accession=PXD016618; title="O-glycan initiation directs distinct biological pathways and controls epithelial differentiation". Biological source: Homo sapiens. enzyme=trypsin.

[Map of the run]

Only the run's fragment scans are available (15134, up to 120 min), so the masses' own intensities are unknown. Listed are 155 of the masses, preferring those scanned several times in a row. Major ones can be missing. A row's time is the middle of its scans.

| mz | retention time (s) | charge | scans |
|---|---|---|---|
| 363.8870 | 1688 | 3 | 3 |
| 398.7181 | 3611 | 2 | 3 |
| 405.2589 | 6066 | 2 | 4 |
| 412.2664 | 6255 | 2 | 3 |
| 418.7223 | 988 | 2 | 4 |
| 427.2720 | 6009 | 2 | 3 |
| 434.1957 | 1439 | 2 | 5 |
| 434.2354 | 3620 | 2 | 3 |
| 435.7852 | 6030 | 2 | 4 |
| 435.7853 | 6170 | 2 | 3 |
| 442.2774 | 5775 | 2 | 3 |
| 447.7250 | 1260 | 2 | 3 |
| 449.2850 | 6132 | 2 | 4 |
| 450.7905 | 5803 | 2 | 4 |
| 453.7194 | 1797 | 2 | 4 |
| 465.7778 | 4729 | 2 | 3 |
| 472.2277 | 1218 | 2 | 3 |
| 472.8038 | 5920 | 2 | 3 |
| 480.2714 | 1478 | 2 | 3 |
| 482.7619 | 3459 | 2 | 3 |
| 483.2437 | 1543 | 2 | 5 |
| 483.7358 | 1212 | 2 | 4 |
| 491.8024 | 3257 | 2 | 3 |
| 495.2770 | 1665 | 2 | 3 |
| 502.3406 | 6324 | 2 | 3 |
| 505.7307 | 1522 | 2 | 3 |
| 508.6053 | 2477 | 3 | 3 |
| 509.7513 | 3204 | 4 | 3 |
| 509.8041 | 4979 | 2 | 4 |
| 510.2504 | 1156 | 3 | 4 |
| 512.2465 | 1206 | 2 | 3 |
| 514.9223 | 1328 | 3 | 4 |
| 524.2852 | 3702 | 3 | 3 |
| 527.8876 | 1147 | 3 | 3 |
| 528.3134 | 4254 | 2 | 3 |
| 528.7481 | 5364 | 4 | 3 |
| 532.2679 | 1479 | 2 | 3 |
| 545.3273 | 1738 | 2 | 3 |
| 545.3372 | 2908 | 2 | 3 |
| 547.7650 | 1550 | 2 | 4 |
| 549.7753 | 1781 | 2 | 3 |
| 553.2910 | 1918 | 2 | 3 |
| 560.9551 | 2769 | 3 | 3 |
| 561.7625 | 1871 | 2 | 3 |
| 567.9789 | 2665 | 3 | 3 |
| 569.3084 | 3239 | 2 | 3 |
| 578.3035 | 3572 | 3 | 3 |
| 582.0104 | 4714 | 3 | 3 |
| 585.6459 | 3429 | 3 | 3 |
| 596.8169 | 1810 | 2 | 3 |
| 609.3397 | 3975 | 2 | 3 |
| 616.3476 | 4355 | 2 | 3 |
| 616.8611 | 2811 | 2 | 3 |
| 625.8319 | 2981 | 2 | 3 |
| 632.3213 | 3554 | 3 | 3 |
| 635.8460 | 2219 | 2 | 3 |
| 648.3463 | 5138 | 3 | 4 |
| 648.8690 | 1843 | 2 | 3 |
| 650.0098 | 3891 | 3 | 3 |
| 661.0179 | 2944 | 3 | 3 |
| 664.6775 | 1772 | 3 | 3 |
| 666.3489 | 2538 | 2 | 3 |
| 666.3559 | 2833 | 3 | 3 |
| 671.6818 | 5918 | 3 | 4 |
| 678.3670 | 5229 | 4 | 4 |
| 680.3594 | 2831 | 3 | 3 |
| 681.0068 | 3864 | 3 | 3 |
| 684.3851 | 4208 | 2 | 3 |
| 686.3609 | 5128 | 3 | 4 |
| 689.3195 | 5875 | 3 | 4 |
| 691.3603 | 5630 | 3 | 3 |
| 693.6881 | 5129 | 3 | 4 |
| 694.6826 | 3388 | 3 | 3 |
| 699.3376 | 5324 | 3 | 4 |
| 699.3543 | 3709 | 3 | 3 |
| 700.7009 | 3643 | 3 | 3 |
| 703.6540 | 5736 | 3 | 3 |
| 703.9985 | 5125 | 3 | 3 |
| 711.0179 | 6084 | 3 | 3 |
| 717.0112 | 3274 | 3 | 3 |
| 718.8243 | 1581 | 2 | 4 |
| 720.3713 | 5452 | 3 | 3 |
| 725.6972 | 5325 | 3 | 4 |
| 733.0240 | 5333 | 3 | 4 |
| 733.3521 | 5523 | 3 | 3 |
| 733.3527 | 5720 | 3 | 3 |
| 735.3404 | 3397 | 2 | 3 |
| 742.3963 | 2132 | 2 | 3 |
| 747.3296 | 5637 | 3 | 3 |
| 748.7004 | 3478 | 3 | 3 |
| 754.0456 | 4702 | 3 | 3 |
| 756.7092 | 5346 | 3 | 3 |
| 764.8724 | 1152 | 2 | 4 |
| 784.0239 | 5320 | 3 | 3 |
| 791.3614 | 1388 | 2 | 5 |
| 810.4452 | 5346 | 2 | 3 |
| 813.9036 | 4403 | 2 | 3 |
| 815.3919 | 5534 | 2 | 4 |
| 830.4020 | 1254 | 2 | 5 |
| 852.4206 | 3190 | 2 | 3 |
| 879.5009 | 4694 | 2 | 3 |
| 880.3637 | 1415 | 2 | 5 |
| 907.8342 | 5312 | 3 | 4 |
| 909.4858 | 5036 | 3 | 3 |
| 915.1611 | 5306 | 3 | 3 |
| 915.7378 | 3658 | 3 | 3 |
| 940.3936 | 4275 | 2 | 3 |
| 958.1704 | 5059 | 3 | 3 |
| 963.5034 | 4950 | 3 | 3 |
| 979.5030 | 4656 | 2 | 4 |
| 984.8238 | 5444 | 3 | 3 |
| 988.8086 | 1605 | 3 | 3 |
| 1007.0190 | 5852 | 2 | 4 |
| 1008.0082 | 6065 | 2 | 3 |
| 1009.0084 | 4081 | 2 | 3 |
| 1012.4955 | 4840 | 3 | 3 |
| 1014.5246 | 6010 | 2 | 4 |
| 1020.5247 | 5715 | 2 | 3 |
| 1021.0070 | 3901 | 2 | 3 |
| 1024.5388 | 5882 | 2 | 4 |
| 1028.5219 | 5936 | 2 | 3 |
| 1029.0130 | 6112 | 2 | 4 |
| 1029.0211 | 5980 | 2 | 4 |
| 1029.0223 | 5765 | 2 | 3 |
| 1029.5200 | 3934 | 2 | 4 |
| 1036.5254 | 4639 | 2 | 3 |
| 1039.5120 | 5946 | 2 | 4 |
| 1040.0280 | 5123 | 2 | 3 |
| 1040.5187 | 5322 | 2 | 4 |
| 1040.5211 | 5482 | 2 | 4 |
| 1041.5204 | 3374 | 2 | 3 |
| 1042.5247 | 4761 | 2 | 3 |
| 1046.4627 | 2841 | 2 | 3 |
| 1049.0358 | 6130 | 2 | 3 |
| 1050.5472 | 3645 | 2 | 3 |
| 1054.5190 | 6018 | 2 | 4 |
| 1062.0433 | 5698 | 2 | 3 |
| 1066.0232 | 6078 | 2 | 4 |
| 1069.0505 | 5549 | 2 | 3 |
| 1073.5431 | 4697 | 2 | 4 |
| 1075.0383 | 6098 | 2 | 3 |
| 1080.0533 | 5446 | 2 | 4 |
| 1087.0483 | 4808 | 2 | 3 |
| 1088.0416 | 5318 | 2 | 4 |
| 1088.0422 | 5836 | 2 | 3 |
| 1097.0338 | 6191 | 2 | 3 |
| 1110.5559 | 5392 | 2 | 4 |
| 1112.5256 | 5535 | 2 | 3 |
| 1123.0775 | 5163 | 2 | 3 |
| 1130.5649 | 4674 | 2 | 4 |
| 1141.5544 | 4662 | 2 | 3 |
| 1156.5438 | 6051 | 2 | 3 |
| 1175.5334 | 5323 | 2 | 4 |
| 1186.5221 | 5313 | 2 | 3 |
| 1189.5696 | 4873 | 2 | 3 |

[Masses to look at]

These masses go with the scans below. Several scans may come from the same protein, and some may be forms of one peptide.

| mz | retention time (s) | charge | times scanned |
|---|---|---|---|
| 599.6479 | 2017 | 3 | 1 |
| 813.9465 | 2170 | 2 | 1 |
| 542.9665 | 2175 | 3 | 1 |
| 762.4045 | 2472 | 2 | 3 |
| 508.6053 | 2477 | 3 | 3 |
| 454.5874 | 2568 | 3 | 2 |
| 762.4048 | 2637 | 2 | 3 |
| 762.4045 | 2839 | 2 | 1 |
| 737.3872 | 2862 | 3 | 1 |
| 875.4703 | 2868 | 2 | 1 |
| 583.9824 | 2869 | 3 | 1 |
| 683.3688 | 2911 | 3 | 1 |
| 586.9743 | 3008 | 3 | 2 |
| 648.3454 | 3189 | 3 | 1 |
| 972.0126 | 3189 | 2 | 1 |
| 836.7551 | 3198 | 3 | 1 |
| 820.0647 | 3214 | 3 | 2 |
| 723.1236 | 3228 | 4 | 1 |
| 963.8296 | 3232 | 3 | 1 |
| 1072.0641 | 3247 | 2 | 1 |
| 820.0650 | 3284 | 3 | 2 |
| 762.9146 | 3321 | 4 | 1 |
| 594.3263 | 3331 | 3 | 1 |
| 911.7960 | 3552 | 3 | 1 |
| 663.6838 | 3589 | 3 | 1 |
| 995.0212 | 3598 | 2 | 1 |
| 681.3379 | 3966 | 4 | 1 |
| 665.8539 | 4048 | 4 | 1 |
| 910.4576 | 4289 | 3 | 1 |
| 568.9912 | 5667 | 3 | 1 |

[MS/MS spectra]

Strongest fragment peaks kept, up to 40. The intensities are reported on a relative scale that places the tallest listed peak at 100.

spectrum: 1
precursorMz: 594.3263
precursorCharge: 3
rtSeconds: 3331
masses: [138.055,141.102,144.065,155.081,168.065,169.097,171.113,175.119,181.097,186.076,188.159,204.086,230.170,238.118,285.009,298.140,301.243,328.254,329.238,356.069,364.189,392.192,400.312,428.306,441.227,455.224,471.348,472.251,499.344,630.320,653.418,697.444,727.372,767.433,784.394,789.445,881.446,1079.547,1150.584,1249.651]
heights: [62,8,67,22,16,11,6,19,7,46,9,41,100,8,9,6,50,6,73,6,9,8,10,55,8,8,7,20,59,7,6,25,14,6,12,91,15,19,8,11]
Interpreted peaks: 175.119: y1 +R, 472.251: y4 +PAE, 630.320: y6 +GT, 727.372: y7 +P, 364.189: y7++, 784.394: y8 +G, 881.446: y9 +P, 441.227: y9++, 1079.547: y11 +PT, 1150.584: y12 +A, 1249.651: y13 +V, 329.238: b1 +[TMT6plex]-V, 428.306: b2 +V, 499.344: b3 +A, 697.444: b5 +PT, 455.224: y4-NH3, 301.243: a1, 400.312: a2, 471.348: a3, 138.055: HexNAc fragment oxonium, 144.065: HexNAc fragment oxonium, 168.065: HexNAc-2H2O oxonium, 186.076: HexNAc-H2O oxonium, 204.086: HexNAc oxonium, 789.445: Y0++, 141.102: int. AP-CO, 155.081: int. PG, 169.097: int. AP, 171.113: int. VA, 298.140: int. PAE, 230.170: tag ion
Putative peptide: [TMT6plex]-VVAPTPGPGTPAER and O-linked sugar of composition HexNAc1 (+203.079 Da), position not fixed by the fragments 90%
Protein: Beta-secretase 2 (BACE2, Q9Y5Z0)

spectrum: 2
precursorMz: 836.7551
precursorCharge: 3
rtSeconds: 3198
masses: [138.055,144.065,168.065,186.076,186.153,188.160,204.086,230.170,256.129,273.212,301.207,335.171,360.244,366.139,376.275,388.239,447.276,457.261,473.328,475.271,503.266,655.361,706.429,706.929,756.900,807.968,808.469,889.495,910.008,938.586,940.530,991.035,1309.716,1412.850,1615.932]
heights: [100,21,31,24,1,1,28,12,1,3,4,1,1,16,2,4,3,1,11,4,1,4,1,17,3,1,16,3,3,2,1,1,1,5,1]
Interpreted peaks: 376.275: y1 +K[TMT6plex], 473.328: y2 +P, 938.586: y7, 301.207: b1 +[TMT6plex]-A, 388.239: b2 +S, 475.271: b3 +S, 940.530: b8, 457.261: b3-H2O, 273.212: a1, 360.244: a2, 447.276: a3, 138.055: HexNAc fragment oxonium, 144.065: HexNAc fragment oxonium, 168.065: HexNAc-2H2O oxonium, 186.076: HexNAc-H2O oxonium, 204.086: HexNAc oxonium, 366.139: HexHexNAc oxonium, 706.929: Y0++, 808.469: Y1++, 1412.850: Y0, 1615.932: Y1, 256.129: int. PGT, 230.170: tag ion
Putative peptide: [TMT6plex]-ASSPPGTLPK[TMT6plex], carrying O-linked sugar of composition HexNAc3Hex3 (+1095.397 Da) at an undetermined site 90%
Protein: Syndecan-3 (SDC3, O75056)

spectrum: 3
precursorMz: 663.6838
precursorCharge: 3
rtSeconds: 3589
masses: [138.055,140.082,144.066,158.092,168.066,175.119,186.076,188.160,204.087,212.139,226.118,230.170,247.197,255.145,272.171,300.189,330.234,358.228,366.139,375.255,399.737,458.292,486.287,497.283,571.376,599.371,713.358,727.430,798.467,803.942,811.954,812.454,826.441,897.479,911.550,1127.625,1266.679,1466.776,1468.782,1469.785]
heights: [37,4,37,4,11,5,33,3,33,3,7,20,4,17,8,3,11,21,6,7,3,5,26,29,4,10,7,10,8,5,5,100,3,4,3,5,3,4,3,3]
Interpreted peaks: 175.119: y1 +R, 272.171: y2 +P, 497.283: y4 +PQ, 713.358: y6 +SE, 826.441: y7 +L, 897.479: y8 +A, 1266.679: y11 +QLQ, 358.228: b1 +[TMT6plex]-Q, 486.287: b2 +Q, 599.371: b3 +L, 727.430: b4 +Q, 798.467: b5 +A, 911.550: b6 +L, 1127.625: b8 +SE, 158.092: y1-NH3, 255.145: y2-NH3, 330.234: a1, 458.292: a2, 571.376: a3, 138.055: HexNAc fragment oxonium, 144.066: HexNAc fragment oxonium, 168.066: HexNAc-2H2O oxonium, 186.076: HexNAc-H2O oxonium, 204.087: HexNAc oxonium, 366.139: HexHexNAc oxonium, 812.454: Y0++, 226.118: int. PQ, 230.170: tag ion
Putative peptide: [TMT6plex]-QQLQALS[Glycan:O-HexNAc1Hex1]EPQPR 90%
Protein: Golgi membrane protein 1 (GOLM1, Q8NBJ4)

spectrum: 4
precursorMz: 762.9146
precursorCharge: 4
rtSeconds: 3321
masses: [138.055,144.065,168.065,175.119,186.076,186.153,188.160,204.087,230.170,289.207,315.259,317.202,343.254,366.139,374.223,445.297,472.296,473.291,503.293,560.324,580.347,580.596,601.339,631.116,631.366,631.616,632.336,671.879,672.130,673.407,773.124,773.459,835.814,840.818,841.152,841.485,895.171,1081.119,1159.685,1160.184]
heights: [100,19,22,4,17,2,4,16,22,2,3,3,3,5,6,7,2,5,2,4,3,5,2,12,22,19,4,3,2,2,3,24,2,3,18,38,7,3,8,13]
Interpreted peaks: 175.119: y1 +R, 503.293: y5, 632.336: y6 +E, 343.254: b1 +[TMT6plex]-I, 472.296: b2 +E, 601.339: b3 +E, 315.259: a1, 138.055: HexNAc fragment oxonium, 144.065: HexNAc fragment oxonium, 168.065: HexNAc-2H2O oxonium, 186.076: HexNAc-H2O oxonium, 204.087: HexNAc oxonium, 366.139: HexHexNAc oxonium, 580.347: Y0++++, 631.116: Y1++++, 773.459: Y0+++, 841.152: Y1+++, 1159.685: Y0++, 230.170: tag ion, 580.596: Y0++++ M+1, 631.366: Y1++++ M+1, 631.616: Y1++++ M+2, 841.485: Y1+++ M+1, 1160.184: Y0++ M+1
Putative peptide: [TMT6plex]-IEEVTK[TMT6plex]K[TMT6plex]GNEAVASR with O-linked sugar of composition HexNAc2Hex2 (+730.264 Da); the site is not settled 90%
Protein: Golgi membrane protein 1 (GOLM1, Q8NBJ4)

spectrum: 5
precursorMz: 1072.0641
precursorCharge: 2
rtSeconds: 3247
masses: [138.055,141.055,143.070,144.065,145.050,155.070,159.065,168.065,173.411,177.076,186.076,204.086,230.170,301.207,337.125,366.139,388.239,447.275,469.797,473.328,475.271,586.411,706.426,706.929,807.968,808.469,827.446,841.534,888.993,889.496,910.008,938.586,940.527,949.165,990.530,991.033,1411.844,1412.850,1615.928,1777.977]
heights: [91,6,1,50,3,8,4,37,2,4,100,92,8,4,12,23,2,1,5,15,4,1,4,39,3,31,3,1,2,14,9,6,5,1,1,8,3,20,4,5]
Interpreted peaks: 473.328: y2 +PK[TMT6plex], 586.411: y3 +L, 841.534: y6 +PGT, 938.586: y7 +P, 469.797: y7++, 301.207: b1 +[TMT6plex]-A, 388.239: b2 +S, 475.271: b3 +S, 827.446: b7, 940.527: b8 +L, 447.275: a3, 138.055: HexNAc fragment oxonium, 144.065: HexNAc fragment oxonium, 168.065: HexNAc-2H2O oxonium, 186.076: HexNAc-H2O oxonium, 204.086: HexNAc oxonium, 366.139: HexHexNAc oxonium, 706.929: Y0++, 808.469: Y1++, 1412.850: Y0, 1615.928: Y1, 230.170: tag ion
Putative peptide: [TMT6plex]-ASSPPGTLPK[TMT6plex] + O-linked sugar of composition HexNAc2Hex2 (+730.264 Da) (site open) 90%
Protein: Syndecan-3 (SDC3, O75056)

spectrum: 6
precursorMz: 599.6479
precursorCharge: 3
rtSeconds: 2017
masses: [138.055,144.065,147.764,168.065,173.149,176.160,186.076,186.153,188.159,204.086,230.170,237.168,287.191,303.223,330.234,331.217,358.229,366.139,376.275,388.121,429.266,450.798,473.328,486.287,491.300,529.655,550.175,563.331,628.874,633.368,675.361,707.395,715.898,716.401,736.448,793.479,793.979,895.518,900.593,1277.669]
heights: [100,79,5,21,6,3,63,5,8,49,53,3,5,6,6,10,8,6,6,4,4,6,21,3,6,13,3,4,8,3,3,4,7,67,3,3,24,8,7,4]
Interpreted peaks: 376.275: y1 +K[TMT6plex], 473.328: y2 +P, 237.168: y2++, 358.229: b1 +[TMT6plex]-Q, 429.266: b2 +A, 486.287: b3 +G, 330.234: a1, 138.055: HexNAc fragment oxonium, 144.065: HexNAc fragment oxonium, 168.065: HexNAc-2H2O oxonium, 186.076: HexNAc-H2O oxonium, 204.086: HexNAc oxonium, 366.139: HexHexNAc oxonium, 716.401: Y0++, 230.170: tag ion
Putative peptide: [TMT6plex]-QAGGGGGTGSPK[TMT6plex] + O-linked sugar of composition HexNAc1Hex1 (+365.132 Da) (site open) 90%
Protein: Laminin subunit beta-3 (LAMB3, Q13751)

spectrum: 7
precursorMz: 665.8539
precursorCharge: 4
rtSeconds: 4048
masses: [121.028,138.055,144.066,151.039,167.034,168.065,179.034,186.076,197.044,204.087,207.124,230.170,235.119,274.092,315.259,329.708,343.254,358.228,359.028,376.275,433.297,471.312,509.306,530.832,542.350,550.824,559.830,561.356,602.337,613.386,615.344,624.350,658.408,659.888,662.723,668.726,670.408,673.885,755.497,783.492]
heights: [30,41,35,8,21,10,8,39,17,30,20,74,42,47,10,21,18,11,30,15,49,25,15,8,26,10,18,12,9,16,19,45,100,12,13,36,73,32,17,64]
Interpreted peaks: 376.275: y1 +K[TMT6plex], 433.297: y2 +G, 561.356: y3 +Q, 658.408: y4 +P, 329.708: y4++, 343.254: b1 +[TMT6plex]-L, 471.312: b2 +Q, 542.350: b3 +A, 613.386: b4 +A, 670.408: b5 +G, 783.492: b6 +L, 509.306: b8++ +PH, 559.830: b9++ +T, 624.350: b10++ +E, 673.885: b11++ +V, 602.337: y9-H2O++, 550.824: b9-H2O++, 615.344: b10-H2O++, 315.259: a1, 755.497: a6, 138.055: HexNAc fragment oxonium, 144.066: HexNAc fragment oxonium, 168.065: HexNAc-2H2O oxonium, 186.076: HexNAc-H2O oxonium, 204.087: HexNAc oxonium, 274.092: NeuAc-H2O oxonium, 668.726: Y0+++, 207.124: int. PH-CO, 235.119: int. PH, 230.170: tag ion
Putative peptide: [TMT6plex]-LQAAGLPHT[Glycan:O-HexNAc1Hex1NeuAc1]EVPQGK[TMT6plex] 90%
Protein: Golgi membrane protein 1 (GOLM1, Q8NBJ4)

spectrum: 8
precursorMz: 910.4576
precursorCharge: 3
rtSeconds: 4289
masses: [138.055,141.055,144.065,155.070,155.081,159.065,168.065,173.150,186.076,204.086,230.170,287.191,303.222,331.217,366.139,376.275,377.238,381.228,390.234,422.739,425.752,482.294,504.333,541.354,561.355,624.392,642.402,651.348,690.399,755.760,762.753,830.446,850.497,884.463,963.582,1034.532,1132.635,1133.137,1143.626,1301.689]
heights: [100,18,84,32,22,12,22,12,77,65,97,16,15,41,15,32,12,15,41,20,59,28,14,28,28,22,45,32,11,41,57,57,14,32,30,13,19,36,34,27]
Interpreted peaks: nothing assigned
Putative peptide: no peptide assigned

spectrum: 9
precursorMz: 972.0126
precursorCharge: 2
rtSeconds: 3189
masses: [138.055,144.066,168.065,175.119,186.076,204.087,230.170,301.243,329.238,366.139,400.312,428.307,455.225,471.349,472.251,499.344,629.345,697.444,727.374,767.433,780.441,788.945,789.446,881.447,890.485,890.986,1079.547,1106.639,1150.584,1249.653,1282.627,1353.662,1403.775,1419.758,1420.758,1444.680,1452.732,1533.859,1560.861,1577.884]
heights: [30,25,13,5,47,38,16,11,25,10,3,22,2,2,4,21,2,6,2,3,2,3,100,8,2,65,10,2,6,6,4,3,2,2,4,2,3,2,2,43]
Interpreted peaks: 175.119: y1 +R, 472.251: y4 +PAE, 727.374: y7 +PGT, 881.447: y9 +PG, 1079.547: y11 +PT, 1150.584: y12 +A, 1249.653: y13 +V, 329.238: b1 +[TMT6plex]-V, 428.307: b2 +V, 499.344: b3 +A, 697.444: b5 +PT, 1106.639: b10, 1403.775: b13 +PAE, 455.225: y4-NH3, 301.243: a1, 400.312: a2, 471.349: a3, 138.055: HexNAc fragment oxonium, 144.066: HexNAc fragment oxonium, 168.065: HexNAc-2H2O oxonium, 186.076: HexNAc-H2O oxonium, 204.087: HexNAc oxonium, 366.139: HexHexNAc oxonium, 789.446: Y0++, 890.986: Y1++, 1577.884: Y0, 230.170: tag ion
Putative peptide: [TMT6plex]-VVAPTPGPGTPAER, carrying O-linked sugar of composition HexNAc1Hex1 (+365.132 Da) at an undetermined site 90%
Protein: Beta-secretase 2 (BACE2, Q9Y5Z0)

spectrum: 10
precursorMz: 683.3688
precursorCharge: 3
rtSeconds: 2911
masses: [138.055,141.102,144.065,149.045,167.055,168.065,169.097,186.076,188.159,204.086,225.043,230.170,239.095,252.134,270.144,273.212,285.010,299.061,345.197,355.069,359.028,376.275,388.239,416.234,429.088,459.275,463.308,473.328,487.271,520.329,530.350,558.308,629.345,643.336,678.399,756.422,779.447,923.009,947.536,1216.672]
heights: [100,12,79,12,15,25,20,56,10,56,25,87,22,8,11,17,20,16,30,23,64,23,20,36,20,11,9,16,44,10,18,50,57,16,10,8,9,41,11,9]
Interpreted peaks: 376.275: y1 +K[TMT6plex], 463.308: y2 +S, 520.329: y3 +G, 678.399: y5 +GT, 779.447: y6 +T, 947.536: y8 +PA, 1216.672: y11 +PAT, 345.197: b1 +[TMT6plex]-D, 416.234: b2 +A, 487.271: b3 +A, 558.308: b4 +A, 629.345: b5 +A, 388.239: a2, 459.275: a3, 138.055: HexNAc fragment oxonium, 144.065: HexNAc fragment oxonium, 168.065: HexNAc-2H2O oxonium, 186.076: HexNAc-H2O oxonium, 204.086: HexNAc oxonium, 923.009: Y0++, 141.102: int. AP-CO, 169.097: int. AP, 252.134: int. PAT-H2O, 270.144: int. PAT, 230.170: tag ion
Putative peptide: [TMT6plex]-DAAAAPATPATGTGSK[TMT6plex] and O-linked sugar of composition HexNAc1 (+203.079 Da), position not fixed by the fragments 90%
Protein: Olfactomedin-like protein 2A (OLFML2A, Q68BL7)

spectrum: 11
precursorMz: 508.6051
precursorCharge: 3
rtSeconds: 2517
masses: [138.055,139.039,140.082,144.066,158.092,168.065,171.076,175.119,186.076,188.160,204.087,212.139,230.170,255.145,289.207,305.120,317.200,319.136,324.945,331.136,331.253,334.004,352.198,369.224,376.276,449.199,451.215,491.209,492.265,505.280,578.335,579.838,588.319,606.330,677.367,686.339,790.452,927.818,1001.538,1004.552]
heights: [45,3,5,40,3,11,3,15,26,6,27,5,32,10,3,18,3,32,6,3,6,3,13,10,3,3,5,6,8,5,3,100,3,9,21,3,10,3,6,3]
Interpreted peaks: 175.119: y1 +R, 369.224: y3 +PP, 317.200: b1 +[TMT6plex]-S, 505.280: b3 +TS, 606.330: b4 +T, 677.367: b5 +A, 790.452: b6 +L, 158.092: y1-NH3, 255.145: y2-NH3, 352.198: y3-NH3, 588.319: b4-H2O, 289.207: a1, 578.335: a4, 138.055: HexNAc fragment oxonium, 144.066: HexNAc fragment oxonium, 168.065: HexNAc-2H2O oxonium, 186.076: HexNAc-H2O oxonium, 204.087: HexNAc oxonium, 579.838: Y0++, 230.170: tag ion
Putative peptide: [TMT6plex]-STSTALPPR, carrying O-linked sugar of composition HexNAc1Hex1 (+365.132 Da) at an undetermined site 90%
Protein: Endoplasmic reticulum-Golgi intermediate compartment protein 2 (ERGIC2, Q96RQ1)

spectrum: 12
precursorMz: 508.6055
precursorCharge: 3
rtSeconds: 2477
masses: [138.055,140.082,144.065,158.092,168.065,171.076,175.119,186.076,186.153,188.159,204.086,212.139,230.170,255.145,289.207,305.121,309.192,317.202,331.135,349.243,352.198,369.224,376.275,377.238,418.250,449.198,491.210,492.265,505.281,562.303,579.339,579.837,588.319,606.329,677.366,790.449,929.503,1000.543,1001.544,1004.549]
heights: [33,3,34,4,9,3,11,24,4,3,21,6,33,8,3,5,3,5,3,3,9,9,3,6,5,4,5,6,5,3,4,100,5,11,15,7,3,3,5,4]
Interpreted peaks: 175.119: y1 +R, 369.224: y3 +PP, 317.202: b1 +[TMT6plex]-S, 418.250: b2 +T, 505.281: b3 +S, 606.329: b4 +T, 677.366: b5 +A, 790.449: b6 +L, 158.092: y1-NH3, 255.145: y2-NH3, 352.198: y3-NH3, 588.319: b4-H2O, 289.207: a1, 138.055: HexNAc fragment oxonium, 144.065: HexNAc fragment oxonium, 168.065: HexNAc-2H2O oxonium, 186.076: HexNAc-H2O oxonium, 204.086: HexNAc oxonium, 579.837: Y0++, 230.170: tag ion
Putative peptide: [TMT6plex]-STSTALPPR plus O-linked sugar of composition HexNAc1Hex1 (+365.132 Da), site not determined 90%
Protein: Endoplasmic reticulum-Golgi intermediate compartment protein 2 (ERGIC2, Q96RQ1)

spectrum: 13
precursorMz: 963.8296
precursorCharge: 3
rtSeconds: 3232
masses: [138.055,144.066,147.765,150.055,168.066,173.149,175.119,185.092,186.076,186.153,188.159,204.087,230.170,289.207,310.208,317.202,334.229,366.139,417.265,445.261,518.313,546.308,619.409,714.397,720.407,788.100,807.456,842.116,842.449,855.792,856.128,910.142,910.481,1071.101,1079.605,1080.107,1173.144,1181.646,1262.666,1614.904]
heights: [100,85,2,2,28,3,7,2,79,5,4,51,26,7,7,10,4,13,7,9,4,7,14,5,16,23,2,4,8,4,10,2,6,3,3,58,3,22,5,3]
Interpreted peaks: 175.119: y1 +R, 619.409: y3 +SK[TMT6plex], 310.208: y3++, 807.456: y13++, 317.202: b1 +[TMT6plex]-S, 445.261: b2 +Q, 546.308: b3 +T, 714.397: b5 +PA, 289.207: a1, 417.265: a2, 518.313: a3, 138.055: HexNAc fragment oxonium, 144.066: HexNAc fragment oxonium, 168.066: HexNAc-2H2O oxonium, 186.076: HexNAc-H2O oxonium, 204.087: HexNAc oxonium, 366.139: HexHexNAc oxonium, 720.407: Y0+++, 788.100: Y1+++, 1080.107: Y0++, 1181.646: Y1++, 185.092: int. PS, 230.170: tag ion
Putative peptide: [TMT6plex]-SQTPAPSSEVVLDSK[TMT6plex]R, carrying O-linked sugar of composition HexNAc2Hex2 (+730.264 Da) at an undetermined site 90%
Protein: Golgi membrane protein 1 (GOLM1, Q8NBJ4)

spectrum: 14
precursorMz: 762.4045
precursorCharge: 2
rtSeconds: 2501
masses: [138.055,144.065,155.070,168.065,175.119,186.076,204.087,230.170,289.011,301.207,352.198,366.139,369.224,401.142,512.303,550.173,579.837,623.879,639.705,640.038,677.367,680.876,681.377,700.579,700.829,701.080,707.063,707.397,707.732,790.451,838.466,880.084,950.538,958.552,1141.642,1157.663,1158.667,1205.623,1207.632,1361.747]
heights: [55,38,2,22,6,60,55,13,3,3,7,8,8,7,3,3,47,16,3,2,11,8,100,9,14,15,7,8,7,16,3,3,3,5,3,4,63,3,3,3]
Interpreted peaks: nothing assigned
Putative peptide: none found

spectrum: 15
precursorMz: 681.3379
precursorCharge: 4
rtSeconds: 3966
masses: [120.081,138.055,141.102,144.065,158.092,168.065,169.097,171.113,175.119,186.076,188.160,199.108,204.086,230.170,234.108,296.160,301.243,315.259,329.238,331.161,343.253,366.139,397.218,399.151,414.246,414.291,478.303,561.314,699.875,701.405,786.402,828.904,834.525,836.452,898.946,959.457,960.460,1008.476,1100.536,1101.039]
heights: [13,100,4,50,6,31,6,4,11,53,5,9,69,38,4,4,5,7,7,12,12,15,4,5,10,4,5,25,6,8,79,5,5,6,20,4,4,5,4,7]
Interpreted peaks: nothing assigned
Putative peptide: unknown

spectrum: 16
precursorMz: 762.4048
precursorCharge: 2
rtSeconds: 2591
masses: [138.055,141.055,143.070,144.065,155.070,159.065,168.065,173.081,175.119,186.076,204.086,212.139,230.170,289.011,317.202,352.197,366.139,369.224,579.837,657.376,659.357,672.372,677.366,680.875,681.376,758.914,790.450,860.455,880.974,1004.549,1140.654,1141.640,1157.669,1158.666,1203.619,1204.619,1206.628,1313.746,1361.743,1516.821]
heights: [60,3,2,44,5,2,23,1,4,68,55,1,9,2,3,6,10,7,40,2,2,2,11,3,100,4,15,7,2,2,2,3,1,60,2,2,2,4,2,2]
Interpreted peaks: 175.119: y1 +R, 369.224: y3 +PP, 317.202: b1 +[TMT6plex]-S, 677.366: b5, 790.450: b6 +L, 352.197: y3-NH3, 659.357: b5-H2O, 138.055: HexNAc fragment oxonium, 144.065: HexNAc fragment oxonium, 168.065: HexNAc-2H2O oxonium, 186.076: HexNAc-H2O oxonium, 204.086: HexNAc oxonium, 366.139: HexHexNAc oxonium, 579.837: Y0++, 681.376: Y1++, 1158.666: Y0, 1361.743: Y1, 230.170: tag ion
Putative peptide: [TMT6plex]-STSTALPPR with O-linked sugar of composition HexNAc1Hex1 (+365.132 Da); the site is not settled 90%
Protein: Endoplasmic reticulum-Golgi intermediate compartment protein 2 (ERGIC2, Q96RQ1)

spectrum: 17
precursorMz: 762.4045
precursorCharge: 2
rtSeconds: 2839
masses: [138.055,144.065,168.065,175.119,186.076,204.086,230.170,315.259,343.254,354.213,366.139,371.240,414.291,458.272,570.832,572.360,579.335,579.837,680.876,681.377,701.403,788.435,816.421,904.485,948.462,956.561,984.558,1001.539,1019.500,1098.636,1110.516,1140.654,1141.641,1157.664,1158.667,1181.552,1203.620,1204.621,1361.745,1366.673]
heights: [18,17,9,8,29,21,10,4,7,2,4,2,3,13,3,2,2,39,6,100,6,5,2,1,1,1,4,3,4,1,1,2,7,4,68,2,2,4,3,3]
Interpreted peaks: 175.119: y1 +R, 371.240: y3 +PV, 458.272: y4 +S, 816.421: y8, 343.254: b1 +[TMT6plex]-L, 414.291: b2 +A, 572.360: b4 +GT, 701.403: b5 +E, 788.435: b6 +S, 984.558: b8 +PV, 354.213: y3-NH3, 315.259: a1, 956.561: a8, 138.055: HexNAc fragment oxonium, 144.065: HexNAc fragment oxonium, 168.065: HexNAc-2H2O oxonium, 186.076: HexNAc-H2O oxonium, 204.086: HexNAc oxonium, 366.139: HexHexNAc oxonium, 579.837: Y0++, 681.377: Y1++, 1158.667: Y0, 1361.745: Y1, 230.170: tag ion
Putative peptide: [TMT6plex]-LAGTESPVR with O-linked sugar of composition HexNAc1Hex1 (+365.132 Da); the site is not settled 90%
Protein: Transferrin receptor protein 1 (TFRC, P02786)

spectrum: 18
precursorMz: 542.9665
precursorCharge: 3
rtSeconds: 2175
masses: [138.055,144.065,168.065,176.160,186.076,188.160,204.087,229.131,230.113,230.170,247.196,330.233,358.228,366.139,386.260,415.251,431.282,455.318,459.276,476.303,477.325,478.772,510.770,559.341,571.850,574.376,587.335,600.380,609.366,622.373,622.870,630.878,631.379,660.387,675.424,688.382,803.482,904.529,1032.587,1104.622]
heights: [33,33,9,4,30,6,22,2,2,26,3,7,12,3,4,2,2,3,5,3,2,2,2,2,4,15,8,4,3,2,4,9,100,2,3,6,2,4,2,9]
Interpreted peaks: 477.325: y2 +K[TMT6plex]T, 574.376: y3 +P, 675.424: y4 +T, 803.482: y5 +Q, 904.529: y6 +T, 358.228: b1 +[TMT6plex]-Q, 459.276: b2 +T, 587.335: b3 +Q, 688.382: b4 +T, 571.850: b6++ +PK[TMT6plex], 330.233: a1, 431.282: a2, 559.341: a3, 660.387: a4, 138.055: HexNAc fragment oxonium, 144.065: HexNAc fragment oxonium, 168.065: HexNAc-2H2O oxonium, 186.076: HexNAc-H2O oxonium, 204.087: HexNAc oxonium, 366.139: HexHexNAc oxonium, 631.379: Y0++, 230.113: int. TQ, 455.318: int. PK[TMT6plex], 230.170: tag ion
Putative peptide: [TMT6plex]-QTQTPK[TMT6plex]T + O-linked sugar of composition HexNAc1Hex1 (+365.132 Da) (site open) 90%
Protein: C-C motif chemokine 2 (CCL2, P13500)

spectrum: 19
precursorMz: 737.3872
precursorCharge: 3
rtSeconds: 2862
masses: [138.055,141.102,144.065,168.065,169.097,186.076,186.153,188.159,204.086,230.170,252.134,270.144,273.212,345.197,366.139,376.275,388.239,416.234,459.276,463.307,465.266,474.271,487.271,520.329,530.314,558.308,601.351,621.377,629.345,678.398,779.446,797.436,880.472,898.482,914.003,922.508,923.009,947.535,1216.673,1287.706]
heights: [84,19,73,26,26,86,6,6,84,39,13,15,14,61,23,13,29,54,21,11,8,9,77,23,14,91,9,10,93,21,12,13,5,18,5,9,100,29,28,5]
Interpreted peaks: 376.275: y1 +K[TMT6plex], 463.307: y2 +S, 520.329: y3 +G, 621.377: y4 +T, 678.398: y5 +G, 779.446: y6 +T, 947.535: y8 +PA, 474.271: y8++, 1216.673: y11 +PAT, 1287.706: y12 +A, 345.197: b1 +[TMT6plex]-D, 416.234: b2 +A, 487.271: b3 +A, 558.308: b4 +A, 629.345: b5 +A, 797.436: b7 +PA, 898.482: b8 +T, 465.266: y8-H2O++, 880.472: b8-H2O, 388.239: a2, 459.276: a3, 530.314: a4, 601.351: a5, 138.055: HexNAc fragment oxonium, 144.065: HexNAc fragment oxonium, 168.065: HexNAc-2H2O oxonium, 186.076: HexNAc-H2O oxonium, 204.086: HexNAc oxonium, 366.139: HexHexNAc oxonium, 923.009: Y0++, 141.102: int. AP-CO, 169.097: int. AP, 252.134: int. PAT-H2O, 270.144: int. PAT, 230.170: tag ion
Putative peptide: [TMT6plex]-DAAAAPATPATGTGSK[TMT6plex] and O-linked sugar of composition HexNAc1Hex1 (+365.132 Da), position not fixed by the fragments 90%
Protein: Olfactomedin-like protein 2A (OLFML2A, Q68BL7)

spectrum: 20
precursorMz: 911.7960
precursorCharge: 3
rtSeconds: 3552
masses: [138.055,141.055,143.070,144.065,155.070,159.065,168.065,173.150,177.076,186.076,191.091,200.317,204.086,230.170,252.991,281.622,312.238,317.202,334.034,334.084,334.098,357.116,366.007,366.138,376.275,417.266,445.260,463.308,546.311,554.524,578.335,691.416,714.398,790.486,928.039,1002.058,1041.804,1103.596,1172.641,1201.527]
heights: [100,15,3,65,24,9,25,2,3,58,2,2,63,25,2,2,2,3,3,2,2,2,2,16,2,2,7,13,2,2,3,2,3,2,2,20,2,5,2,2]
Interpreted peaks: 376.275: y1 +K[TMT6plex], 463.308: y2 +S, 578.335: y3 +D, 691.416: y4 +L, 790.486: y5 +V, 317.202: b1 +[TMT6plex]-S, 445.260: b2 +Q, 546.311: b3 +T, 714.398: b5 +PA, 417.266: a2, 138.055: HexNAc fragment oxonium, 144.065: HexNAc fragment oxonium, 168.065: HexNAc-2H2O oxonium, 186.076: HexNAc-H2O oxonium, 204.086: HexNAc oxonium, 366.138: HexHexNAc oxonium, 1002.058: Y0++, 1103.596: Y1++, 230.170: tag ion
Putative peptide: [TMT6plex]-SQTPAPSSEVVLDSK[TMT6plex] with O-linked sugar of composition HexNAc2Hex2 (+730.264 Da); the site is not settled 90%
Protein: Golgi membrane protein 1 (GOLM1, Q8NBJ4)

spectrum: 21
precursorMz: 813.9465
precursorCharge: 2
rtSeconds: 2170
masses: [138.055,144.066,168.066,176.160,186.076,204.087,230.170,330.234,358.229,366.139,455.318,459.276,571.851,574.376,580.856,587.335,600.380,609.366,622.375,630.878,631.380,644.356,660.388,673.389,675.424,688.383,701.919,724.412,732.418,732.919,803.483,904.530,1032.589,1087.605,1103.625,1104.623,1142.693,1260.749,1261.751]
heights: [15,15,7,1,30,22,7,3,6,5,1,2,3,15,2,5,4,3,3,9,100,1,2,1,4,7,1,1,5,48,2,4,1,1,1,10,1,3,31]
Interpreted peaks: 574.376: y3 +PK[TMT6plex]T, 675.424: y4 +T, 803.483: y5 +Q, 904.530: y6 +T, 358.229: b1 +[TMT6plex]-Q, 459.276: b2 +T, 587.335: b3 +Q, 688.383: b4 +T, 1142.693: b6 +PK[TMT6plex], 571.851: b6++, 330.234: a1, 660.388: a4, 138.055: HexNAc fragment oxonium, 144.066: HexNAc fragment oxonium, 168.066: HexNAc-2H2O oxonium, 186.076: HexNAc-H2O oxonium, 204.087: HexNAc oxonium, 366.139: HexHexNAc oxonium, 631.380: Y0++, 732.919: Y1++, 1261.751: Y0, 455.318: int. PK[TMT6plex], 230.170: tag ion
Putative peptide: [TMT6plex]-QTQTPK[TMT6plex]T + O-linked sugar of composition HexNAc1Hex1 (+365.132 Da) (site open) 90%
Protein: C-C motif chemokine 2 (CCL2, P13500)

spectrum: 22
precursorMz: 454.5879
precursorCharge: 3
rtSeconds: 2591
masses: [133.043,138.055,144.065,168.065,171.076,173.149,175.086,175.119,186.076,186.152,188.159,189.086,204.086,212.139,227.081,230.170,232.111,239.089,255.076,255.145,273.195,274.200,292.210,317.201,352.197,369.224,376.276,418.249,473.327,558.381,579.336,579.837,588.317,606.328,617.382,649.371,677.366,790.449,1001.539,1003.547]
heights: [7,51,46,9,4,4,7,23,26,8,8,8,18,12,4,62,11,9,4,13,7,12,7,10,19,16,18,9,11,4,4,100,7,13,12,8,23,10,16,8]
Interpreted peaks: 175.119: y1 +R, 369.224: y3 +PP, 317.201: b1 +[TMT6plex]-S, 418.249: b2 +T, 606.328: b4 +ST, 677.366: b5 +A, 790.449: b6 +L, 255.145: y2-NH3, 352.197: y3-NH3, 588.317: b4-H2O, 649.371: a5, 138.055: HexNAc fragment oxonium, 144.065: HexNAc fragment oxonium, 168.065: HexNAc-2H2O oxonium, 186.076: HexNAc-H2O oxonium, 204.086: HexNAc oxonium, 579.837: Y0++, 171.076: int. TS-H2O, 189.086: int. TS, 230.170: tag ion
Putative peptide: [TMT6plex]-STSTALPPR plus O-linked sugar of composition HexNAc1 (+203.079 Da), site not determined 90%
Protein: Endoplasmic reticulum-Golgi intermediate compartment protein 2 (ERGIC2, Q96RQ1)

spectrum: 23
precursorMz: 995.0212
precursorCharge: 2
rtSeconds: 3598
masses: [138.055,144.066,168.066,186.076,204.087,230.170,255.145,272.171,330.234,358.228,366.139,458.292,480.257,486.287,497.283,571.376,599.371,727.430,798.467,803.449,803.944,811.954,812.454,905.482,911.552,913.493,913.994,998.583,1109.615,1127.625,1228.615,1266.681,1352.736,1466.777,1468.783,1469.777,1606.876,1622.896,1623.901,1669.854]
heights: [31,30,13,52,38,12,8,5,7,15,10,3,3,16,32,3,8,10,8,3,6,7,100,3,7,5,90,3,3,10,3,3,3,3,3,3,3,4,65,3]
Interpreted peaks: 272.171: y2 +PR, 497.283: y4 +PQ, 1266.681: y11, 358.228: b1 +[TMT6plex]-Q, 486.287: b2 +Q, 599.371: b3 +L, 727.430: b4 +Q, 798.467: b5 +A, 911.552: b6 +L, 998.583: b7 +S, 1127.625: b8 +E, 1352.736: b10 +PQ, 255.145: y2-NH3, 480.257: y4-NH3, 1109.615: b8-H2O, 330.234: a1, 458.292: a2, 571.376: a3, 138.055: HexNAc fragment oxonium, 144.066: HexNAc fragment oxonium, 168.066: HexNAc-2H2O oxonium, 186.076: HexNAc-H2O oxonium, 204.087: HexNAc oxonium, 366.139: HexHexNAc oxonium, 812.454: Y0++, 913.994: Y1++, 1623.901: Y0, 230.170: tag ion
Putative peptide: [TMT6plex]-QQLQALS[Glycan:O-HexNAc1Hex1]EPQPR 90%
Protein: Golgi membrane protein 1 (GOLM1, Q8NBJ4)

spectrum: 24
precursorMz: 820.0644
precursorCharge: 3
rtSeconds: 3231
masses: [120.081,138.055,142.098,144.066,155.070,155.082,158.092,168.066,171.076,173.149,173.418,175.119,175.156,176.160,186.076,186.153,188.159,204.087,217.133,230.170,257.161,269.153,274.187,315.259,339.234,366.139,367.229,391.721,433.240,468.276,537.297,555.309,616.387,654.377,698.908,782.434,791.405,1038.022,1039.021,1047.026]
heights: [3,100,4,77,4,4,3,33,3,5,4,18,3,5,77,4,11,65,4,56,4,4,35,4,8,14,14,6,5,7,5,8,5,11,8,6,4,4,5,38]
Interpreted peaks: 175.119: y1 +R, 274.187: y2 +V, 791.405: y7, 367.229: b1 +[TMT6plex]-H, 468.276: b2 +T, 555.309: b3 +S, 654.377: b4 +V, 782.434: b5 +Q, 391.721: b5++, 158.092: y1-NH3, 257.161: y2-NH3, 537.297: b3-H2O, 269.153: b3-H2O++, 433.240: b6-H2O++, 339.234: a1, 138.055: HexNAc fragment oxonium, 144.066: HexNAc fragment oxonium, 168.066: HexNAc-2H2O oxonium, 186.076: HexNAc-H2O oxonium, 204.087: HexNAc oxonium, 366.139: HexHexNAc oxonium, 1047.026: Y0++, 155.082: int. GP, 120.081: imm. F, 230.170: tag ion
Putative peptide: [TMT6plex]-HTSVQTTSSGSGPFTDVR, carrying O-linked sugar of composition HexNAc1Hex1 (+365.132 Da) at an undetermined site 90%
Protein: Fibronectin (FN1, P02751)

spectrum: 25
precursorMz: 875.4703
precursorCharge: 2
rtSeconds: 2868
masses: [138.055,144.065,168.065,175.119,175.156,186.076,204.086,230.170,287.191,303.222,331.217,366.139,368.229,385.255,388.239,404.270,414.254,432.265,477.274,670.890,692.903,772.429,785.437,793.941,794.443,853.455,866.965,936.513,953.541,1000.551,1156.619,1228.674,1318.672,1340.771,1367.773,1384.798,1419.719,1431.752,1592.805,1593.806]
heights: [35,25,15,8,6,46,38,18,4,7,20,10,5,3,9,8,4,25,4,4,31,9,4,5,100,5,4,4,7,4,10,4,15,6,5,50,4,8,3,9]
Interpreted peaks: 175.119: y1 +R, 385.255: y3 +PI, 953.541: y9, 477.274: y9++, 331.217: b1 +[TMT6plex]-T, 432.265: b2 +T, 1000.551: b8, 368.229: y3-NH3, 936.513: y9-NH3, 414.254: b2-H2O, 303.222: a1, 404.270: a2, 138.055: HexNAc fragment oxonium, 144.065: HexNAc fragment oxonium, 168.065: HexNAc-2H2O oxonium, 186.076: HexNAc-H2O oxonium, 204.086: HexNAc oxonium, 366.139: HexHexNAc oxonium, 692.903: Y0++, 794.443: Y1++, 1384.798: Y0, 230.170: tag ion
Putative peptide: [TMT6plex]-TTPPTTATPIR plus O-linked sugar of composition HexNAc1Hex1 (+365.132 Da), site not determined 90%
Protein: Fibronectin (FN1, P02751)

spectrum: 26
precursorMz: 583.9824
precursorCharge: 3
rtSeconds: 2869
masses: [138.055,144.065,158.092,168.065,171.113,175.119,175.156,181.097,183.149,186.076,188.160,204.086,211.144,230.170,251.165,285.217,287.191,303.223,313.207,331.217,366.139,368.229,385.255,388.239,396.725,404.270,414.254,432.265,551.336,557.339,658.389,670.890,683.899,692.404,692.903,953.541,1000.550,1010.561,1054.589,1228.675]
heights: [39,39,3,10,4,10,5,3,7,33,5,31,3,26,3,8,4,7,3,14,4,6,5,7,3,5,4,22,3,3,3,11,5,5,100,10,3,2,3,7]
Interpreted peaks: 175.119: y1 +R, 385.255: y3 +PI, 557.339: y5 +AT, 658.389: y6 +T, 953.541: y9 +PPT, 1054.589: y10 +T, 331.217: b1 +[TMT6plex]-T, 432.265: b2 +T, 1000.550: b8, 158.092: y1-NH3, 368.229: y3-NH3, 414.254: b2-H2O, 303.223: a1, 404.270: a2, 138.055: HexNAc fragment oxonium, 144.065: HexNAc fragment oxonium, 168.065: HexNAc-2H2O oxonium, 186.076: HexNAc-H2O oxonium, 204.086: HexNAc oxonium, 366.139: HexHexNAc oxonium, 692.903: Y0++, 183.149: int. PI-CO, 211.144: int. PI, 230.170: tag ion
Putative peptide: [TMT6plex]-TTPPTTATPIR plus O-linked sugar of composition HexNAc1Hex1 (+365.132 Da), site not determined 90%
Protein: Fibronectin (FN1, P02751)

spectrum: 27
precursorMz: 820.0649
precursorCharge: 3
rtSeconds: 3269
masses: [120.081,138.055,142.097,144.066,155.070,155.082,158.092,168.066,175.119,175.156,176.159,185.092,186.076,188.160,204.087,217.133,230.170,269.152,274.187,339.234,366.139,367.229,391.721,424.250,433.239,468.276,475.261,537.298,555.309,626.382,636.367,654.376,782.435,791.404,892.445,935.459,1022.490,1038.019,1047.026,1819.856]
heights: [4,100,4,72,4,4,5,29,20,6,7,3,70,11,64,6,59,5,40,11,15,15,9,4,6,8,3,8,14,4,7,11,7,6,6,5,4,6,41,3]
Interpreted peaks: 175.119: y1 +R, 274.187: y2 +V, 791.404: y7, 935.459: y9 +GS, 1022.490: y10 +S, 367.229: b1 +[TMT6plex]-H, 468.276: b2 +T, 555.309: b3 +S, 654.376: b4 +V, 782.435: b5 +Q, 391.721: b5++, 1819.856: b16, 158.092: y1-NH3, 537.298: b3-H2O, 269.152: b3-H2O++, 636.367: b4-H2O, 433.239: b6-H2O++, 339.234: a1, 626.382: a4, 138.055: HexNAc fragment oxonium, 144.066: HexNAc fragment oxonium, 168.066: HexNAc-2H2O oxonium, 186.076: HexNAc-H2O oxonium, 204.087: HexNAc oxonium, 366.139: HexHexNAc oxonium, 1047.026: Y0++, 155.082: int. GP, 120.081: imm. F, 230.170: tag ion
Putative peptide: [TMT6plex]-HTSVQTTSSGSGPFTDVR with O-linked sugar of composition HexNAc1Hex1 (+365.132 Da) (unlocalised) 90%
Protein: Fibronectin (FN1, P02751)

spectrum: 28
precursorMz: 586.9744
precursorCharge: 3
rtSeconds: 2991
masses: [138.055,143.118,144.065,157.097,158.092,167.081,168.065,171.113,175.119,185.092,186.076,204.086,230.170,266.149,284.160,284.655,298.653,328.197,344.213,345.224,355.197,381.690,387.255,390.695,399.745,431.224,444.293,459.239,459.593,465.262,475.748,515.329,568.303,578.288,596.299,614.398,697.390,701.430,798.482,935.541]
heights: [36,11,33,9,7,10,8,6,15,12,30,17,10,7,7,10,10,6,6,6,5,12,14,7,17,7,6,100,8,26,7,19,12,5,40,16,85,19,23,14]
Interpreted peaks: 175.119: y1 +R, 345.224: y3 +GI, 444.293: y4 +V, 515.329: y5 +A, 614.398: y6 +V, 701.430: y7 +S, 798.482: y8 +P, 399.745: y8++, 935.541: y9 +H, 344.213: b2 +[TMT6plex]-GG, 459.239: b3 +D, 596.299: b4 +H, 298.653: b4++, 390.695: b6++ +PS, 475.748: b8++ +VA, 158.092: y1-NH3, 328.197: y3-NH3, 578.288: b4-H2O, 381.690: b6-H2O++, 431.224: b7-H2O++, 568.303: a4, 138.055: HexNAc fragment oxonium, 144.065: HexNAc fragment oxonium, 168.065: HexNAc-2H2O oxonium, 186.076: HexNAc-H2O oxonium, 204.086: HexNAc oxonium, 465.262: Y0+++, 697.390: Y0++, 143.118: int. VA-CO, 157.097: int. VG, 167.081: int. PS-H2O, 171.113: int. VA, 185.092: int. PS, 266.149: int. PSV-H2O, 284.160: int. PSV, 355.197: int. PSVA, 230.170: tag ion
Putative peptide: [TMT6plex]-GGDHPS[Glycan:O-HexNAc1Hex1]VAVGIR 90%
Protein: Alpha-1,6-mannosyl-glycoprotein 2-beta-N-acetylglucosaminyltransferase (MGAT2, Q10469)

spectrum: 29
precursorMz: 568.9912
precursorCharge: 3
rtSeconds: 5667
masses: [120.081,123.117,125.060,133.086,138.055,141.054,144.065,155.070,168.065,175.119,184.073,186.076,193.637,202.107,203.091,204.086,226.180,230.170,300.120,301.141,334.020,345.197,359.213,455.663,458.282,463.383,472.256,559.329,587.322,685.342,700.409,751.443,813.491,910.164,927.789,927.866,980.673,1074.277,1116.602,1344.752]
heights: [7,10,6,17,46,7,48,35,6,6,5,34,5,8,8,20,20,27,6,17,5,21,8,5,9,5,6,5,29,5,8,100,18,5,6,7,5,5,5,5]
Interpreted peaks: 175.119: y1 +R, 345.197: b1 +[TMT6plex]-D, 458.282: b2 +L, 587.322: b3 +E, 700.409: b4 +L, 813.491: b5 +L, 559.329: a3, 138.055: HexNAc fragment oxonium, 144.065: HexNAc fragment oxonium, 168.065: HexNAc-2H2O oxonium, 186.076: HexNAc-H2O oxonium, 204.086: HexNAc oxonium, 751.443: Y0++, 230.170: tag ion
Putative peptide: [TMT6plex]-DLELLIQTATR plus O-linked sugar of composition HexNAc1 (+203.079 Da), site not determined 90%
Protein: Nucleobindin-1 (NUCB1, Q02818)

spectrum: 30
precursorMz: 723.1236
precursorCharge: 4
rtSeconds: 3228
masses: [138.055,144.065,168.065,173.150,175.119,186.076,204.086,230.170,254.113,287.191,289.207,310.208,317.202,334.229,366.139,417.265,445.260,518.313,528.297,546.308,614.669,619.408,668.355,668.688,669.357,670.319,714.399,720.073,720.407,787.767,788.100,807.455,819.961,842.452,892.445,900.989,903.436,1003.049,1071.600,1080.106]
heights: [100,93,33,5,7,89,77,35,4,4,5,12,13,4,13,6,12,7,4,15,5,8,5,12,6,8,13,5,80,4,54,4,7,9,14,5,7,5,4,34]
Interpreted peaks: 175.119: y1 +R, 619.408: y3 +SK[TMT6plex], 310.208: y3++, 807.455: y13++, 317.202: b1 +[TMT6plex]-S, 445.260: b2 +Q, 546.308: b3 +T, 714.399: b5 +PA, 528.297: b3-H2O, 289.207: a1, 417.265: a2, 518.313: a3, 138.055: HexNAc fragment oxonium, 144.065: HexNAc fragment oxonium, 168.065: HexNAc-2H2O oxonium, 186.076: HexNAc-H2O oxonium, 204.086: HexNAc oxonium, 366.139: HexHexNAc oxonium, 720.407: Y0+++, 788.100: Y1+++, 1080.106: Y0++, 230.170: tag ion
Putative peptide: [TMT6plex]-SQTPAPSSEVVLDSK[TMT6plex]R plus O-linked sugar of composition HexNAc2Hex2 (+730.264 Da), site not determined 90%
Protein: Golgi membrane protein 1 (GOLM1, Q8NBJ4)

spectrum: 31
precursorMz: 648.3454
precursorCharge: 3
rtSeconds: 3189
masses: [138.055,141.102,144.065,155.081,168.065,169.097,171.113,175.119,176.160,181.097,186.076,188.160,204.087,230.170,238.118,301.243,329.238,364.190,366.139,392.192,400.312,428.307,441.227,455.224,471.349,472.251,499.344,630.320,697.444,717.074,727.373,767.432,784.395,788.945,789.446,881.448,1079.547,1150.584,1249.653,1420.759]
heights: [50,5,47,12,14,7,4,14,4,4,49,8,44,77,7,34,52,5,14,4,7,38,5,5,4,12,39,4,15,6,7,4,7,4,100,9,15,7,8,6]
Interpreted peaks: 175.119: y1 +R, 472.251: y4 +PAE, 630.320: y6 +GT, 727.373: y7 +P, 364.190: y7++, 784.395: y8 +G, 881.448: y9 +P, 441.227: y9++, 1079.547: y11 +PT, 1150.584: y12 +A, 1249.653: y13 +V, 329.238: b1 +[TMT6plex]-V, 428.307: b2 +V, 499.344: b3 +A, 697.444: b5 +PT, 455.224: y4-NH3, 301.243: a1, 400.312: a2, 471.349: a3, 138.055: HexNAc fragment oxonium, 144.065: HexNAc fragment oxonium, 168.065: HexNAc-2H2O oxonium, 186.076: HexNAc-H2O oxonium, 204.087: HexNAc oxonium, 366.139: HexHexNAc oxonium, 789.446: Y0++, 141.102: int. AP-CO, 155.081: int. PG, 169.097: int. AP, 171.113: int. VA, 230.170: tag ion
Putative peptide: [TMT6plex]-VVAPTPGPGTPAER with O-linked sugar of composition HexNAc1Hex1 (+365.132 Da) (unlocalised) 90%
Protein: Beta-secretase 2 (BACE2, Q9Y5Z0)

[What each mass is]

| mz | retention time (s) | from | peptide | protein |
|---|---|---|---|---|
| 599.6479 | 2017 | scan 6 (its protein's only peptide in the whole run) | [TMT6plex]-QAGGGGGTGSPK[TMT6plex] plus O-linked sugar of composition HexNAc1Hex1 (+365.132 Da), site not determined | LAMB3 (rests on one peptide) |
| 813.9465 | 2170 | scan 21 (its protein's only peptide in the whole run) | [TMT6plex]-QTQTPK[TMT6plex]T + O-linked sugar of composition HexNAc1Hex1 (+365.132 Da) (site open) | CCL2 (rests on one peptide) |
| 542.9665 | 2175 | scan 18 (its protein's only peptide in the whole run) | [TMT6plex]-QTQTPK[TMT6plex]T + O-linked sugar of composition HexNAc1Hex1 (+365.132 Da) (site open) | CCL2 (rests on one peptide) |
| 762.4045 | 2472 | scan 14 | not assigned | - |
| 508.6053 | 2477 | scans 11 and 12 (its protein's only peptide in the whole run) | [TMT6plex]-STSTALPPR + O-linked sugar of composition HexNAc1Hex1 (+365.132 Da) (site open) | ERGIC2 (rests on one peptide) |
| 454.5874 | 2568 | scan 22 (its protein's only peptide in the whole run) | [TMT6plex]-STSTALPPR with O-linked sugar of composition HexNAc1 (+203.079 Da); the site is not settled | ERGIC2 (rests on one peptide) |
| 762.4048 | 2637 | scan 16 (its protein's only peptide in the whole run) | [TMT6plex]-STSTALPPR plus O-linked sugar of composition HexNAc1Hex1 (+365.132 Da), site not determined | ERGIC2 (rests on one peptide) |
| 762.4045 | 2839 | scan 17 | [TMT6plex]-LAGTESPVR with O-linked sugar of composition HexNAc1Hex1 (+365.132 Da); the site is not settled | TFRC |
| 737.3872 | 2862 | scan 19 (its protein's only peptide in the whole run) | [TMT6plex]-DAAAAPATPATGTGSK[TMT6plex] and O-linked sugar of composition HexNAc1Hex1 (+365.132 Da), position not fixed by the fragments | OLFML2A (rests on one peptide) |
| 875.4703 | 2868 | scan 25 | [TMT6plex]-TTPPTTATPIR with O-linked sugar of composition HexNAc1Hex1 (+365.132 Da) (unlocalised) | FN1 |
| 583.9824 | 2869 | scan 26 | [TMT6plex]-TTPPTTATPIR with O-linked sugar of composition HexNAc1Hex1 (+365.132 Da); the site is not settled | FN1 |
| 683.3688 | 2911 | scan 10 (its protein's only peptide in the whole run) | [TMT6plex]-DAAAAPATPATGTGSK[TMT6plex] and O-linked sugar of composition HexNAc1 (+203.079 Da), position not fixed by the fragments | OLFML2A (rests on one peptide) |
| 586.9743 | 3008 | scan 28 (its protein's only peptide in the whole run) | [TMT6plex]-GGDHPS[Glycan:O-HexNAc1Hex1]VAVGIR | MGAT2 (rests on one peptide) |
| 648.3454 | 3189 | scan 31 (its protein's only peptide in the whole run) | [TMT6plex]-VVAPTPGPGTPAER plus O-linked sugar of composition HexNAc1Hex1 (+365.132 Da), site not determined | BACE2 (rests on one peptide) |
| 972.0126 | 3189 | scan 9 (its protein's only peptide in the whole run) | [TMT6plex]-VVAPTPGPGTPAER, carrying O-linked sugar of composition HexNAc1Hex1 (+365.132 Da) at an undetermined site | BACE2 (rests on one peptide) |
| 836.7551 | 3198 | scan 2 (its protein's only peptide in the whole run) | [TMT6plex]-ASSPPGTLPK[TMT6plex] and O-linked sugar of composition HexNAc3Hex3 (+1095.397 Da), position not fixed by the fragments | SDC3 (rests on one peptide) |
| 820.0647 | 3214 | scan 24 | [TMT6plex]-HTSVQTTSSGSGPFTDVR and O-linked sugar of composition HexNAc1Hex1 (+365.132 Da), position not fixed by the fragments | FN1 |
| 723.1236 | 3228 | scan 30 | [TMT6plex]-SQTPAPSSEVVLDSK[TMT6plex]R with O-linked sugar of composition HexNAc2Hex2 (+730.264 Da); the site is not settled | GOLM1 |
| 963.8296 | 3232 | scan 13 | [TMT6plex]-SQTPAPSSEVVLDSK[TMT6plex]R + O-linked sugar of composition HexNAc2Hex2 (+730.264 Da) (site open) | GOLM1 |
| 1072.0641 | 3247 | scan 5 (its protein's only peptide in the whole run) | [TMT6plex]-ASSPPGTLPK[TMT6plex] and O-linked sugar of composition HexNAc2Hex2 (+730.264 Da), position not fixed by the fragments | SDC3 (rests on one peptide) |
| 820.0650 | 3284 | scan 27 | [TMT6plex]-HTSVQTTSSGSGPFTDVR, carrying O-linked sugar of composition HexNAc1Hex1 (+365.132 Da) at an undetermined site | FN1 |
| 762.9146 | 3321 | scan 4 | [TMT6plex]-IEEVTK[TMT6plex]K[TMT6plex]GNEAVASR + O-linked sugar of composition HexNAc2Hex2 (+730.264 Da) (site open) | GOLM1 |
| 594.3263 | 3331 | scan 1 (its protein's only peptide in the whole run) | [TMT6plex]-VVAPTPGPGTPAER with O-linked sugar of composition HexNAc1 (+203.079 Da); the site is not settled | BACE2 (rests on one peptide) |
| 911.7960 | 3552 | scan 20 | [TMT6plex]-SQTPAPSSEVVLDSK[TMT6plex] with O-linked sugar of composition HexNAc2Hex2 (+730.264 Da) (unlocalised) | GOLM1 |
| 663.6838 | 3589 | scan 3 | [TMT6plex]-QQLQALS[Glycan:O-HexNAc1Hex1]EPQPR | GOLM1 |
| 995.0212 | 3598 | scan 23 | [TMT6plex]-QQLQALS[Glycan:O-HexNAc1Hex1]EPQPR | GOLM1 |
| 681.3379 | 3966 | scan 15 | not assigned | - |
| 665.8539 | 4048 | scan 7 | [TMT6plex]-LQAAGLPHT[Glycan:O-HexNAc1Hex1NeuAc1]EVPQGK[TMT6plex] | GOLM1 |
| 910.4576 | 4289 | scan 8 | not assigned | - |
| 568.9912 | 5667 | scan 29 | [TMT6plex]-DLELLIQTATR plus O-linked sugar of composition HexNAc1 (+203.079 Da), site not determined | NUCB1 |

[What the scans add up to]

- Scans 3, 4, 7, 13, 20, 23 and 30: 5 peptides of Golgi membrane protein 1 (GOLM1, Q8NBJ4). These scans cover residues 174-188, 198-224 and 233-248 of its 401 residues.
- Scans 24, 25, 26 and 27: 2 peptides of Fibronectin (FN1, P02751). These scans cover residues 273-290 and 2151-2161 of its 2477 residues.